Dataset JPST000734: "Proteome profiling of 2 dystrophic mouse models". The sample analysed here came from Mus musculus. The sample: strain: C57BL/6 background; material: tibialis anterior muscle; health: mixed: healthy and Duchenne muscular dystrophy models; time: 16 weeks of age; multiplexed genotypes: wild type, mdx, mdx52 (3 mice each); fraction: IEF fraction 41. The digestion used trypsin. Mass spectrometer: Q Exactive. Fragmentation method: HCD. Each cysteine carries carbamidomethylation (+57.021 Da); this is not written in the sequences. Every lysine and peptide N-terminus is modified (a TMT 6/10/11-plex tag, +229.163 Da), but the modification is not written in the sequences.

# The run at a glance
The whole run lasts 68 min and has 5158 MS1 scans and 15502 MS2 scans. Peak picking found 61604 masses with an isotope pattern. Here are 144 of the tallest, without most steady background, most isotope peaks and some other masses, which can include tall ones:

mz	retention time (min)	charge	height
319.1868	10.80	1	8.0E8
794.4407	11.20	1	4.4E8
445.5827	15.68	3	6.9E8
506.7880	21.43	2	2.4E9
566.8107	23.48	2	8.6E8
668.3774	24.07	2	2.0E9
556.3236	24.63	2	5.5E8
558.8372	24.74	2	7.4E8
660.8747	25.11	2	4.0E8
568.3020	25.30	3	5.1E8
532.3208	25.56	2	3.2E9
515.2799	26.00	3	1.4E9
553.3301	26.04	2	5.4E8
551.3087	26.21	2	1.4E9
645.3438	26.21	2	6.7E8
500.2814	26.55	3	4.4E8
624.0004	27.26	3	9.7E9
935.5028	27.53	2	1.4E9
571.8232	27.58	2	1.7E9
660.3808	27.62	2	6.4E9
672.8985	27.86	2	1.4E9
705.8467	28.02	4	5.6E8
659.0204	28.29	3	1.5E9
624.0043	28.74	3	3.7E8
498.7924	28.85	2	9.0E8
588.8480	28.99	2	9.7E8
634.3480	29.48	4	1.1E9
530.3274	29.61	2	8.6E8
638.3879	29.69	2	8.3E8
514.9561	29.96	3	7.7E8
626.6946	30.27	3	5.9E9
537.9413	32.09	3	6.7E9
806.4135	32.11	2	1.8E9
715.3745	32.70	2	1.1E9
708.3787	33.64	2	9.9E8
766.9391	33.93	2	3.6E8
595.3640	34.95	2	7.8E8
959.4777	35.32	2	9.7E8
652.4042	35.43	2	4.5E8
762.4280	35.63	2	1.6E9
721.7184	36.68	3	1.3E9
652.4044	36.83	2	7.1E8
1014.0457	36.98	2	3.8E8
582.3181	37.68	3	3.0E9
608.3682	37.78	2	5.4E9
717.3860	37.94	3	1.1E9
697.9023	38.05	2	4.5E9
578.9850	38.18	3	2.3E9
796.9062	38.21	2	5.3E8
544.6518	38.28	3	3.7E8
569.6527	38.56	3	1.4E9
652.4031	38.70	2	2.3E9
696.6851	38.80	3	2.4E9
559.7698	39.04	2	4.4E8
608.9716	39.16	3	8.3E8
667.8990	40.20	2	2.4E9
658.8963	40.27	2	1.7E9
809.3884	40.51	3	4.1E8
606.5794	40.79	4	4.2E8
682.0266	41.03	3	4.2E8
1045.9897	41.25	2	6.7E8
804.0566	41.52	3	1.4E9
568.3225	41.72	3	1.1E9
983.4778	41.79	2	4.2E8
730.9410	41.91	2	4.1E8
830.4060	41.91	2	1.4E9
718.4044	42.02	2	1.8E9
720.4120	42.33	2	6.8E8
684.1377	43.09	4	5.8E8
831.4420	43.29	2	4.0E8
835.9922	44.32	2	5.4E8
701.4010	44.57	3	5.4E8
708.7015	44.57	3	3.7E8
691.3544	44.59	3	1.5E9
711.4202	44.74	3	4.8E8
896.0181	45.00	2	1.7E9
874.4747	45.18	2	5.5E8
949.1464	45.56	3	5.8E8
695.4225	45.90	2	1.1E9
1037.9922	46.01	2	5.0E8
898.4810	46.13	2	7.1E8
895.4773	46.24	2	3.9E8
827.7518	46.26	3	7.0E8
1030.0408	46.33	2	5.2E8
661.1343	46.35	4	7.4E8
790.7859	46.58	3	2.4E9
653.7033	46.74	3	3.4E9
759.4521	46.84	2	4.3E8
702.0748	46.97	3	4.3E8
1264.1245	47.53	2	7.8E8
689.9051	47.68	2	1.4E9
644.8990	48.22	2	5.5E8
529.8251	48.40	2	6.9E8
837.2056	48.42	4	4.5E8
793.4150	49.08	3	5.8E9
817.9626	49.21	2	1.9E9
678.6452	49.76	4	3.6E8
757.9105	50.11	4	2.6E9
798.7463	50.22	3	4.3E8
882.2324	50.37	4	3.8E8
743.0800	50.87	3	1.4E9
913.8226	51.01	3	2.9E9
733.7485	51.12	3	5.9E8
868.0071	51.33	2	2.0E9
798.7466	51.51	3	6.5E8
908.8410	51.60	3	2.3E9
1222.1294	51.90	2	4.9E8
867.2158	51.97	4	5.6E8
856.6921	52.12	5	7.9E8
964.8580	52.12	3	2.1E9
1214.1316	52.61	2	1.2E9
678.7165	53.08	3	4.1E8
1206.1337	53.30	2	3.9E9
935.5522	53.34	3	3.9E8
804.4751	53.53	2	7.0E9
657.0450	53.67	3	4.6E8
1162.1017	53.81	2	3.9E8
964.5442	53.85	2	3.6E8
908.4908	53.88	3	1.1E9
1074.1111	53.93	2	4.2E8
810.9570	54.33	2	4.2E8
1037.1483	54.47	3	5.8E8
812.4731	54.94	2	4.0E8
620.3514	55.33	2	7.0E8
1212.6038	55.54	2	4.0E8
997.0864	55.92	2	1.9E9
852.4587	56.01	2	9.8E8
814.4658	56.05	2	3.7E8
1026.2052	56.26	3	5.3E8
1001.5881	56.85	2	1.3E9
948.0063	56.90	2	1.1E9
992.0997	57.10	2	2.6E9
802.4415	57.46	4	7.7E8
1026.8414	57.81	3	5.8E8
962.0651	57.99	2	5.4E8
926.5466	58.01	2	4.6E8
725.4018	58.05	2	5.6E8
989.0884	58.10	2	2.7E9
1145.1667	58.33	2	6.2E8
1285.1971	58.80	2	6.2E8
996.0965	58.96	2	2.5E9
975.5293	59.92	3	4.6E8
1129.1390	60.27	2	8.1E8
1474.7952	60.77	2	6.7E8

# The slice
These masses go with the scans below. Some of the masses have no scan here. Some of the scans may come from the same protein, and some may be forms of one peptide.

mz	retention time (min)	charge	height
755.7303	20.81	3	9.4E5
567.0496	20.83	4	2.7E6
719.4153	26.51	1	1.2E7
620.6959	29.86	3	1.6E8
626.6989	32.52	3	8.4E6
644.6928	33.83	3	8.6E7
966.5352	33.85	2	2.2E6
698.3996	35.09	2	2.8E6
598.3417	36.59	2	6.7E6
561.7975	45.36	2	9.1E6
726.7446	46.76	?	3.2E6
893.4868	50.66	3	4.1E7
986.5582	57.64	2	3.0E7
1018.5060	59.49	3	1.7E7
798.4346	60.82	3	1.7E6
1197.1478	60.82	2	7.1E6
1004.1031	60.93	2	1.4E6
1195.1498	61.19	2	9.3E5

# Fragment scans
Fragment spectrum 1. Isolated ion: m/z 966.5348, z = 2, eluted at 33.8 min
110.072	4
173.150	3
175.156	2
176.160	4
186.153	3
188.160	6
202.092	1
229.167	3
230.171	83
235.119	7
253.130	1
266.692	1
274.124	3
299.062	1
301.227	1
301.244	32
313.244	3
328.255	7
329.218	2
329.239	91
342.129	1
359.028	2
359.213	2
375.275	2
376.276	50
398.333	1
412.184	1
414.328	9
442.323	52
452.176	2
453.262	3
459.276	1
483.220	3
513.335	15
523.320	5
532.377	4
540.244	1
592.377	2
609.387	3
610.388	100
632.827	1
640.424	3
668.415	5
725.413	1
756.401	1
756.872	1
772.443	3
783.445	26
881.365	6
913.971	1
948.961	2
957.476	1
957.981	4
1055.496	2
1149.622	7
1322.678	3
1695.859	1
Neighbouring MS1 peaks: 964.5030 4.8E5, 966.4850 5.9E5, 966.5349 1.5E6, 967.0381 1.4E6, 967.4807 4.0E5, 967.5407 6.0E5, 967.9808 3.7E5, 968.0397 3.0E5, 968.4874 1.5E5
Plausible peptides:
- VIPEN(deam)GPAAQDPHK (99%)
Source protein: 2-oxoglutarate dehydrogenase complex component E1 (Ogdh, Q60597)
Assignments: {"110.072": "imm H", "230.171": "intact tag", "235.119": "int PH", "301.244": "a1", "329.239": "b1", "342.129": "int PEN(deam)", "376.276": "y1", "412.184": "int AQDP", "414.328": "a2", "442.323": "b2", "483.220": "int PAAQD", "513.335": "y2", "592.377": "y3-H2O", "610.388": "y3", "632.827": "y10++", "640.424": "a4", "668.415": "b4", "725.413": "y4", "783.445": "b5", "1149.622": "y9", "1322.678": "b11"}

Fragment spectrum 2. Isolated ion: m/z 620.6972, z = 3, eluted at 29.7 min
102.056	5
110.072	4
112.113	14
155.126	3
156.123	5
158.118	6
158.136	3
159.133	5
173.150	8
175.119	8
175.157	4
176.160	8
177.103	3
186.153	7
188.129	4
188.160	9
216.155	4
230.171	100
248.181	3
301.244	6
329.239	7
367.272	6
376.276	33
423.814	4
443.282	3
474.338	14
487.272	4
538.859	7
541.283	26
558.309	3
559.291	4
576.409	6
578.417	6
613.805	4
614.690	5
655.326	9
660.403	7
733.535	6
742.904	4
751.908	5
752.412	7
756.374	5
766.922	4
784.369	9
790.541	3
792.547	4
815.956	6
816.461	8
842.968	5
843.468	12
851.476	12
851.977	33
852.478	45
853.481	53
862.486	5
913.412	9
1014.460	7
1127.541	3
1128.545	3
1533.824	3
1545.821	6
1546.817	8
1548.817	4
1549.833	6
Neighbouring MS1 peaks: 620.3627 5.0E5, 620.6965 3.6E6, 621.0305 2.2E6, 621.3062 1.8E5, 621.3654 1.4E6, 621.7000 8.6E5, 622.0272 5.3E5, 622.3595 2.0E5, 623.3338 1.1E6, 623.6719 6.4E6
Plausible peptides:
- VDD(-h2o)NEETIKK (45%)
- VD(-h2o)DNEETIKK (45%)
The doubt is over which residue is modified.
Source protein: Adenylate kinase isoenzyme 1 (Ak1, Q9R0Y5)
Assignments under the best match: {"102.056": "imm E", "230.171": "intact tag", "301.244": "a1", "329.239": "b1", "367.272": "y2++", "376.276": "y1", "423.814": "y3++", "474.338": "y4++", "538.859": "y5++", "541.283": "b3", "614.690": "parent-H2O+++", "655.326": "b4", "660.403": "y7++", "733.535": "y2", "742.904": "b9++", "756.374": "a5", "784.369": "b5", "913.412": "b6", "1014.460": "b7", "1127.541": "b8", "1128.545": "b8 M+1"}

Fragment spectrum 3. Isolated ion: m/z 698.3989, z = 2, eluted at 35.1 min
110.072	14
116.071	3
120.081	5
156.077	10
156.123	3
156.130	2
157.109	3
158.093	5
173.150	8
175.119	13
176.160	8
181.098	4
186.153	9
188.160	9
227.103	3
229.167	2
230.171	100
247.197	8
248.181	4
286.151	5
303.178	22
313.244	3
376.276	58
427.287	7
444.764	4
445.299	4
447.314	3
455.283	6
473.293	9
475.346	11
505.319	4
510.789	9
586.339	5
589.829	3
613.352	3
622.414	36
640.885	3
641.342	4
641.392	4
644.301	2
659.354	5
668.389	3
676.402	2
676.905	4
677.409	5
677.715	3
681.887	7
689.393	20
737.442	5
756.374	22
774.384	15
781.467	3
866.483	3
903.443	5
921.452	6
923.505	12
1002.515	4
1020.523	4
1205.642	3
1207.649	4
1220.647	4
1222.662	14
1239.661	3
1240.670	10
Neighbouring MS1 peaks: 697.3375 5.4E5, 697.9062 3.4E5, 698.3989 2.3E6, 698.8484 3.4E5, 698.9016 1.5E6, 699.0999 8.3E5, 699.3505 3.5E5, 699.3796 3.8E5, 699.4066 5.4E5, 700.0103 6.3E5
Plausible peptides:
- VNDTDFVK (50%)
Source protein: Zinc finger protein 518A (Znf518a, B2RRF6), if the peptide is right
Assignments: {"120.081": "imm F", "230.171": "intact tag", "376.276": "y1", "475.346": "y2", "622.414": "y3", "641.342": "b4-H2O", "659.354": "b4", "689.393": "parent-H2O++", "737.442": "y4", "756.374": "b5-H2O", "774.384": "b5", "903.443": "b6-H2O", "921.452": "b6", "1002.515": "b7-H2O", "1020.523": "b7"}

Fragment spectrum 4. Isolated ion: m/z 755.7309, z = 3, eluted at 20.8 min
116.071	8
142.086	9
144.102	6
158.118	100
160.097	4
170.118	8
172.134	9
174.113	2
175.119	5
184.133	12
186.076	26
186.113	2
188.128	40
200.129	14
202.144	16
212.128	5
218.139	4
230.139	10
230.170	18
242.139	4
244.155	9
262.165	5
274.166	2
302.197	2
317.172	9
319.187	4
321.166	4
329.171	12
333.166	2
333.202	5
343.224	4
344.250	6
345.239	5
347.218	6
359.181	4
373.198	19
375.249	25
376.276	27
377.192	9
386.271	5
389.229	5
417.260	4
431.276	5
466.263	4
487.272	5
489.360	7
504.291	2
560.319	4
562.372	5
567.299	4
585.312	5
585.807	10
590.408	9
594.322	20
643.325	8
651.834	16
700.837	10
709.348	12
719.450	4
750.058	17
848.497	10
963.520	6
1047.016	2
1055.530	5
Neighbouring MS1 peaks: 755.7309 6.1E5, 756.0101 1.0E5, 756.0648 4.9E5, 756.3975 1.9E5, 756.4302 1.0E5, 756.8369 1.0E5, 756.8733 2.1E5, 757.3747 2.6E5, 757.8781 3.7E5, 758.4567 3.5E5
Plausible peptides:
- RGETSGRVDDN(deam)EETIK (99%)
Source protein: Adenylate kinase isoenzyme 1 (Ak1, Q9R0Y5)
Assignments: {"230.170": "intact tag", "376.276": "y1", "386.271": "b1", "487.272": "b7++", "489.360": "y2", "585.312": "b9-H2O++", "585.807": "b9-NH3++", "590.408": "y3", "594.322": "b9++", "643.325": "b10-NH3++", "651.834": "b10++", "700.837": "b11-NH3++", "709.348": "b11++", "719.450": "y4", "750.058": "parent-NH3+++", "848.497": "y5", "963.520": "y6"}

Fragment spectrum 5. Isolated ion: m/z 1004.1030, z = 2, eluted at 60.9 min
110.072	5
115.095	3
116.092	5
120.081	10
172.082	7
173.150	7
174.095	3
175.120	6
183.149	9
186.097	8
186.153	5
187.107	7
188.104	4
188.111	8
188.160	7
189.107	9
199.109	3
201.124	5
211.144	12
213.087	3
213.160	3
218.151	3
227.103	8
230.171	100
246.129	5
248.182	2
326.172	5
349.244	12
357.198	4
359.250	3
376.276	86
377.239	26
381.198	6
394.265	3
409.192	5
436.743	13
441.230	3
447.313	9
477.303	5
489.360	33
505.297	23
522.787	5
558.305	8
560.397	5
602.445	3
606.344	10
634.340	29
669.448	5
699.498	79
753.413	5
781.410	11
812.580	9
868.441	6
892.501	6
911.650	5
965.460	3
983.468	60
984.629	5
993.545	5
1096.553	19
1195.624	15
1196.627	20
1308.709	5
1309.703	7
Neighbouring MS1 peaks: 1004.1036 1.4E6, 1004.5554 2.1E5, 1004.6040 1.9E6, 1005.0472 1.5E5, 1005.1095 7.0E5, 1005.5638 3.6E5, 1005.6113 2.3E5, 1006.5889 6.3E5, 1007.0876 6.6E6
Plausible peptides:
- FQEFSDIVIPLIK (99%)
Source protein: Proteasome adapter and scaffold protein ECM29 (Ecpas, Q6PDI5)
Assignments: {"120.081": "imm F", "183.149": "int IP-CO", "211.144": "int IP", "213.160": "int IV", "230.171": "intact tag", "349.244": "a1", "359.250": "y1-NH3", "376.276": "y1", "377.239": "b1", "477.303": "a2", "489.360": "y2", "505.297": "b2", "602.445": "y3", "606.344": "a3", "634.340": "b3", "699.498": "y4", "753.413": "a4", "781.410": "b4", "812.580": "y5", "868.441": "b5", "911.650": "y6", "965.460": "b6-H2O", "983.468": "b6", "1096.553": "b7", "1195.624": "b8", "1196.627": "b8 M+1", "1308.709": "b9", "1309.703": "b9 M+1"}

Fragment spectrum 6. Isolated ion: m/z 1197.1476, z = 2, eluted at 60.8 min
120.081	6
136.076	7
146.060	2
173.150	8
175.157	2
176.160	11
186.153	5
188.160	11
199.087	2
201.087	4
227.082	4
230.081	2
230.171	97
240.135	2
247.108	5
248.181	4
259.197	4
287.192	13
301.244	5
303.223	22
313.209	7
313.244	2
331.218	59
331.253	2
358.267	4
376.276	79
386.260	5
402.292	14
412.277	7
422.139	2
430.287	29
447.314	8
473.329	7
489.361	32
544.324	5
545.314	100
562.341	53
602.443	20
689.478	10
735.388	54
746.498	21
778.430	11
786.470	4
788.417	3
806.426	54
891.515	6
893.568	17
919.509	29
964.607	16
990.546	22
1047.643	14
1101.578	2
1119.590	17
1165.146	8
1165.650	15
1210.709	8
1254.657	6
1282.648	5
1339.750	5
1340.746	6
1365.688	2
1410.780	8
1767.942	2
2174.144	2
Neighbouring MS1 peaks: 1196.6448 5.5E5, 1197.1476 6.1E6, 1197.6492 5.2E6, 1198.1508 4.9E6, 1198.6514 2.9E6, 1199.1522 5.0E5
Plausible peptides:
- TVDW(kyn)ALAEYM(ox)AFGSLLK (90%)
Source protein: 2-oxoglutarate dehydrogenase complex component E1 (Ogdh, Q60597)
Assignments: {"120.081": "imm F", "136.076": "imm Y", "201.087": "int AE", "230.171": "intact tag", "303.223": "a1", "331.218": "b1", "358.267": "y1-H2O", "376.276": "y1", "402.292": "a2", "412.277": "b2-H2O", "430.287": "b2", "489.361": "y2", "545.314": "b3", "602.443": "y3", "689.478": "y4", "735.388": "b4", "746.498": "y5", "778.430": "a5", "788.417": "b5-H2O", "806.426": "b5", "891.515": "a6", "893.568": "y6", "919.509": "b6", "964.607": "y7", "990.546": "b7", "1047.643": "y8-CH4SO", "1101.578": "b8-H2O", "1119.590": "b8", "1165.146": "parent-CH4SO++", "1165.650": "parent-CH4SO++ M+1", "1210.709": "y9-CH4SO", "1254.657": "a9", "1282.648": "b9", "1339.750": "y10-CH4SO", "1340.746": "y10-CH4SO M+1", "1365.688": "b10-CH4SO", "1410.780": "y11-CH4SO"}

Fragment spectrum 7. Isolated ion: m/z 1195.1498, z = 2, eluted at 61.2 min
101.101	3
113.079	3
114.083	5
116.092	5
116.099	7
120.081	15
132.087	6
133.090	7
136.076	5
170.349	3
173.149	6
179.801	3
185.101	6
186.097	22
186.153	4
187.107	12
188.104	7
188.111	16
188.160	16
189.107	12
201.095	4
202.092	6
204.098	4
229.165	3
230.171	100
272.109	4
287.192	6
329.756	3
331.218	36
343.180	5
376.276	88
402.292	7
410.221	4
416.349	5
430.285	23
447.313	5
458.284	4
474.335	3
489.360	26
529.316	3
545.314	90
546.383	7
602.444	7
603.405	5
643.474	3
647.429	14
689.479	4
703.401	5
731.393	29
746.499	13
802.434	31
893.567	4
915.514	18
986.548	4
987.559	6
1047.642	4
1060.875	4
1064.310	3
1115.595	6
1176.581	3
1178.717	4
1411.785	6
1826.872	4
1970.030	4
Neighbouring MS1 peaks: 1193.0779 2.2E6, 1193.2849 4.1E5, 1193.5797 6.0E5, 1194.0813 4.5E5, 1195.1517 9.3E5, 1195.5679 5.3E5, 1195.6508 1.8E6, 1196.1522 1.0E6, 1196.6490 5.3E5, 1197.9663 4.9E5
Against scan 6, the neutral mass is about 4.00 Da lighter. Shared peaks include scan 6's b2, b3, y1, y2, y3, y4, y5 and y6. Shifted by that mass: scan 6's b4 to 731.393, b5 to 802.434, b6 to 915.514, b7 to 986.548, b8 to 1115.595.
Plausible peptides:
- TVDWALAEYM(ox)AFGSLLK (99%)
Source protein: 2-oxoglutarate dehydrogenase complex component E1 (Ogdh, Q60597)
Assignments: {"120.081": "imm F", "136.076": "imm Y", "230.171": "intact tag", "331.218": "b1", "376.276": "y1", "402.292": "a2", "430.285": "b2", "489.360": "y2", "545.314": "b3", "602.444": "y3", "689.479": "y4", "703.401": "a4", "731.393": "b4", "746.499": "y5", "802.434": "b5", "893.567": "y6", "915.514": "b6", "986.548": "b7", "1047.642": "y8-CH4SO", "1115.595": "b8"}

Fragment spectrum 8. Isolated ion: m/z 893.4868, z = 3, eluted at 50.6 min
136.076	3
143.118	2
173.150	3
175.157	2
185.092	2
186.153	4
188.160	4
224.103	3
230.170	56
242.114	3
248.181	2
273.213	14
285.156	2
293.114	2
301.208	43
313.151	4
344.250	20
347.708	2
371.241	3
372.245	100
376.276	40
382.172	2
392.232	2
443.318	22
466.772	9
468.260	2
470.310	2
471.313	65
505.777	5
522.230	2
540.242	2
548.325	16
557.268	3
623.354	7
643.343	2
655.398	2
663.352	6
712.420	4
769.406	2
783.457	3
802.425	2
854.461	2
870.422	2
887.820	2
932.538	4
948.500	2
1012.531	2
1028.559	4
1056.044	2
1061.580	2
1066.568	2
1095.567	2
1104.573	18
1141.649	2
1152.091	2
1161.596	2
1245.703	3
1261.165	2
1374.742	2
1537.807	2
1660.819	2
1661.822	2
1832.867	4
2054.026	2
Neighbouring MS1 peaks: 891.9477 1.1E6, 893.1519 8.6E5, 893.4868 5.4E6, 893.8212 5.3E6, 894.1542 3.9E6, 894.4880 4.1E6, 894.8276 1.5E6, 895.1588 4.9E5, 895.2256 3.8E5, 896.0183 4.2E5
Plausible peptides:
- AAVPSGASTGIYEALELRDGDK (99%)
Source protein: Beta-enolase (Eno3, P21550) (or a close relative)
Assignments: {"136.076": "imm Y", "185.092": "int PS", "224.103": "int PSG-H2O", "230.170": "intact tag", "242.114": "int PSG", "273.213": "a1", "293.114": "int YE", "301.208": "b1", "313.151": "int PSGA", "344.250": "a2", "372.245": "b2", "376.276": "y1", "443.318": "a3", "466.772": "y6++", "471.313": "b3", "548.325": "y3", "623.354": "y9++", "655.398": "b5", "663.352": "y4", "712.420": "b6", "769.406": "y11++", "783.457": "b7", "802.425": "y5-NH3", "854.461": "y13++", "932.538": "y6", "948.500": "y15++", "1012.531": "y17++", "1028.559": "b10", "1056.044": "y18++", "1061.580": "y7", "1095.567": "y19-H2O++", "1104.573": "y19++", "1141.649": "b11", "1152.091": "b21++", "1245.703": "y9", "1374.742": "y10", "1537.807": "y11"}

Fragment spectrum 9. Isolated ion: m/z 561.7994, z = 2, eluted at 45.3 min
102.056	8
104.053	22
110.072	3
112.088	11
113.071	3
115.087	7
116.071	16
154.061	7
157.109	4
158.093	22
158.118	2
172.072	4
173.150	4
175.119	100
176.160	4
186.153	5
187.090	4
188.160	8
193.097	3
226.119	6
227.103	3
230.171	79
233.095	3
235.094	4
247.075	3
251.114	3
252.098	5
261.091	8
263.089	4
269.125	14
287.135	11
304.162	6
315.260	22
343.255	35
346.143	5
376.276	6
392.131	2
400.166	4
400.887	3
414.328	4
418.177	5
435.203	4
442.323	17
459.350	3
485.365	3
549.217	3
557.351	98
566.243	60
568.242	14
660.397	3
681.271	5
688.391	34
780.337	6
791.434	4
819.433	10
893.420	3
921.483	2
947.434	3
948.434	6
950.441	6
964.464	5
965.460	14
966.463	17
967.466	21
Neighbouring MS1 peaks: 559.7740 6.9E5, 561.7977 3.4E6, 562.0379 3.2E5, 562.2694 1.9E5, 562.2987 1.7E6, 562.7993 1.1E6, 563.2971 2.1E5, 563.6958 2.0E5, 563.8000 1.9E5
Plausible peptides:
- LVDMMER (99%)
Source protein: ATP-dependent RNA helicase DDX3Y (Ddx3y, Q62095) (or a close relative)
Assignments: {"102.056": "imm E", "104.053": "imm M", "112.088": "imm R-NH3", "157.109": "y1-H2O", "158.093": "y1-NH3", "175.119": "y1", "230.171": "intact tag", "233.095": "int ME-CO", "235.094": "int MM-CO", "247.075": "int DM", "261.091": "int ME", "263.089": "int MM", "287.135": "y2-NH3", "304.162": "y2", "315.260": "a1", "343.255": "b1", "346.143": "int VDM", "392.131": "int MME", "414.328": "a2", "418.177": "y3-NH3", "435.203": "y3", "442.323": "b2", "549.217": "y4-NH3", "557.351": "b3", "566.243": "y4", "660.397": "a4", "681.271": "y5", "688.391": "b4", "780.337": "y6", "791.434": "a5", "819.433": "b5"}

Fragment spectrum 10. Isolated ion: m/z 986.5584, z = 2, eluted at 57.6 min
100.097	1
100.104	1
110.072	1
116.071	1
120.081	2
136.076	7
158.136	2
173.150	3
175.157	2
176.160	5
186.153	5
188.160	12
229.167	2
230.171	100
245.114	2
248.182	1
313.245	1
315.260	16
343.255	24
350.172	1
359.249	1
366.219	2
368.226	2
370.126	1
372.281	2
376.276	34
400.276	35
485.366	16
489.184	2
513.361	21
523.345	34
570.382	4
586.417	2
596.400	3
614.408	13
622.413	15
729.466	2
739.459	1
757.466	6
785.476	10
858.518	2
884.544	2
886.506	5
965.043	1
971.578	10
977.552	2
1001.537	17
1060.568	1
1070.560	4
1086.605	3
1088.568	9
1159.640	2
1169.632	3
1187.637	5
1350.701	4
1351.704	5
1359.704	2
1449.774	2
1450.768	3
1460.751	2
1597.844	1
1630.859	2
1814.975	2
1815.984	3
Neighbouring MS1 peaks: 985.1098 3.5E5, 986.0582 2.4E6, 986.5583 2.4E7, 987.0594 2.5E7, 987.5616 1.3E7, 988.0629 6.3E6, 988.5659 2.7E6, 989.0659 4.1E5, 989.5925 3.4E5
Plausible peptides:
- LGLTE(me)EDSVYVFK (90%)
Source protein: Calsequestrin-1 (Casq1, O09165)
Assignments: {"120.081": "imm F", "136.076": "imm Y", "230.171": "intact tag", "245.114": "int TE(me)", "315.260": "a1", "343.255": "b1", "350.172": "int SVY", "359.249": "y1-NH3", "372.281": "a2", "376.276": "y1", "400.276": "b2", "485.366": "a3", "489.184": "int TE(me)ED", "513.361": "b3", "523.345": "y2", "586.417": "a4", "596.400": "b4-H2O", "614.408": "b4", "622.413": "y3", "729.466": "a5", "739.459": "b5-H2O", "757.466": "b5", "785.476": "y4", "858.518": "a6", "884.544": "y5", "886.506": "b6", "971.578": "y6", "977.552": "parent-H2O++", "1001.537": "b7", "1060.568": "a8", "1070.560": "b8-H2O", "1086.605": "y7", "1088.568": "b8", "1159.640": "a9", "1169.632": "b9-H2O", "1187.637": "b9", "1350.701": "b10", "1351.704": "b10 M+1", "1449.774": "b11", "1450.768": "b11 M+1"}

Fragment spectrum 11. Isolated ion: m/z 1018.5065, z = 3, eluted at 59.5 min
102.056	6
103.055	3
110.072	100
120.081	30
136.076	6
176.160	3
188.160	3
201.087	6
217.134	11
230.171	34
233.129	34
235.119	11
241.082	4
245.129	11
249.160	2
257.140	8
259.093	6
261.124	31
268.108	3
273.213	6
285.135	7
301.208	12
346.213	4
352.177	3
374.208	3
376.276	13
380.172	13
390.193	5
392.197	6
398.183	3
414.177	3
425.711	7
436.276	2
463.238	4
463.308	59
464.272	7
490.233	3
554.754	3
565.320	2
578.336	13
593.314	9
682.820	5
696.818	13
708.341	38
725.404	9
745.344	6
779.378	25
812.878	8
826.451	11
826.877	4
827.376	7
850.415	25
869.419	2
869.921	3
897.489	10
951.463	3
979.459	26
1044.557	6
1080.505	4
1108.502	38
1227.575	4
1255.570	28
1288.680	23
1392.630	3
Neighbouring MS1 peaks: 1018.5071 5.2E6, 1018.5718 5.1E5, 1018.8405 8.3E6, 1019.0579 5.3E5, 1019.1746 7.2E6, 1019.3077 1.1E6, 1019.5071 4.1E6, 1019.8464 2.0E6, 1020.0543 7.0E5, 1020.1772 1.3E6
Plausible peptides:
- AYEDAAEEFHPYIPFFATFDSK (99%)
Source protein: Calsequestrin-1 (Casq1, O09165)
Assignments: {"102.056": "imm E", "110.072": "imm H", "120.081": "imm F", "136.076": "imm Y", "201.087": "int AE", "217.134": "int PF-CO", "230.171": "intact tag", "233.129": "int PY-CO", "235.119": "int HP", "241.082": "int EE-H2O", "245.129": "int PF", "257.140": "int FH-CO", "259.093": "int EE", "261.124": "int PY", "273.213": "a1", "285.135": "int FH", "301.208": "b1", "374.208": "int PYI", "376.276": "y1", "392.197": "int PFF", "398.183": "int HPY", "414.177": "int EFH", "436.276": "a2", "463.238": "int PFFA", "463.308": "y2", "464.272": "b2", "565.320": "a3", "578.336": "y3", "593.314": "b3", "696.818": "b10++", "708.341": "b4", "725.404": "y4", "745.344": "b11++", "779.378": "b5", "826.451": "y5", "826.877": "b12++", "827.376": "b12++ M+1", "850.415": "b6", "897.489": "y6", "951.463": "a7", "979.459": "b7", "1044.557": "y7", "1080.505": "a8", "1108.502": "b8", "1227.575": "a9", "1255.570": "b9", "1288.680": "y9", "1392.630": "b10"}

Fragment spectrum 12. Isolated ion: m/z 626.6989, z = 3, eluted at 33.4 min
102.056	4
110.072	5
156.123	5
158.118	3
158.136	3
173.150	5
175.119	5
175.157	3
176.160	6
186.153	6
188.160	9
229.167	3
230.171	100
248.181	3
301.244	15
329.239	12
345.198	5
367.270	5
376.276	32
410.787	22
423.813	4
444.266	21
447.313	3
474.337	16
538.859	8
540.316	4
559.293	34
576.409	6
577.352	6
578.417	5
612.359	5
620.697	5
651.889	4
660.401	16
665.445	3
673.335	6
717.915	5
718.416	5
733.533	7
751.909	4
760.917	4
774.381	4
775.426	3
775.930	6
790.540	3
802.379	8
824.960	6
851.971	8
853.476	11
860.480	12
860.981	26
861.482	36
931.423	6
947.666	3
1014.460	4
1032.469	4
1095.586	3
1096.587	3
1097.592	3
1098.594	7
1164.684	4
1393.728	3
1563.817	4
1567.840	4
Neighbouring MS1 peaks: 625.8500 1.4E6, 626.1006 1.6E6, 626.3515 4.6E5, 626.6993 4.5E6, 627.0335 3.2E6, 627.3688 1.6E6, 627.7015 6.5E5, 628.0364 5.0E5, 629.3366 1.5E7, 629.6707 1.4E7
Plausible peptides:
- VDDNEETIKK (99%)
Source protein: Adenylate kinase isoenzyme 1 (Ak1, Q9R0Y5)
Assignments: {"102.056": "imm E", "230.171": "intact tag", "301.244": "a1", "329.239": "b1", "367.270": "y2++", "376.276": "y1", "423.813": "y3++", "444.266": "b2", "474.337": "y4++", "538.859": "y5++", "559.293": "b3", "620.697": "parent-H2O+++", "651.889": "y7-NH3++", "660.401": "y7++", "673.335": "b4", "717.915": "y8++", "718.416": "y8++ M+1", "733.533": "y2", "751.909": "b9++", "774.381": "a5", "775.426": "y9++", "802.379": "b5", "931.423": "b6", "947.666": "y4", "1014.460": "b7-H2O", "1032.469": "b7"}

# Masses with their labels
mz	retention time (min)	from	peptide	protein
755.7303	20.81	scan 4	RGETSGRVDDN(deam)EETIK	Ak1
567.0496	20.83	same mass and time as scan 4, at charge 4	RGETSGRVDDN(deam)EETIK	Ak1
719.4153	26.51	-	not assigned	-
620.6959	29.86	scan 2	VDD(-h2o)NEETIKK (site uncertain)	Ak1
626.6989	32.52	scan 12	VDDNEETIKK	Ak1
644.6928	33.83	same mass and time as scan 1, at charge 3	VIPEN(deam)GPAAQDPHK	Ogdh
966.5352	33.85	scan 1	VIPEN(deam)GPAAQDPHK	Ogdh
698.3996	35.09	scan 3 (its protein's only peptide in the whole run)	VNDTDFVK (uncertain)	Znf518a, if the peptide is right (rests on one peptide)
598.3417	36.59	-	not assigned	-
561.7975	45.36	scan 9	LVDMMER	Ddx3y (or a close relative)
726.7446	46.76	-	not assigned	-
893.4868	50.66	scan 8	AAVPSGASTGIYEALELRDGDK	Eno3 (or a close relative)
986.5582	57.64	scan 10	LGLTE(me)EDSVYVFK	Casq1
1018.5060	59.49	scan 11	AYEDAAEEFHPYIPFFATFDSK	Casq1
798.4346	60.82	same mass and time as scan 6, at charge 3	TVDW(kyn)ALAEYM(ox)AFGSLLK	Ogdh
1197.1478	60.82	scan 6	TVDW(kyn)ALAEYM(ox)AFGSLLK	Ogdh
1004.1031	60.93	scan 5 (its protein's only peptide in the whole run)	FQEFSDIVIPLIK	Ecpas (rests on one peptide)
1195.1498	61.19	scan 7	TVDWALAEYM(ox)AFGSLLK	Ogdh

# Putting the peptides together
- Scans 1, 6 and 7: 2 peptides of 2-oxoglutarate dehydrogenase complex component E1 (Ogdh, Q60597). These scans cover residues 650-666 and 884-897 of its 1023 residues.
- Scans 2, 4 and 12: 2 peptides of Adenylate kinase isoenzyme 1 (Ak1, Q9R0Y5). These scans cover residues 132-148 of its 194 residues.
- Scans 10 and 11: 2 peptides of Calsequestrin-1 (Casq1, O09165). These scans cover residues 121-133 and 196-217 of its 405 residues.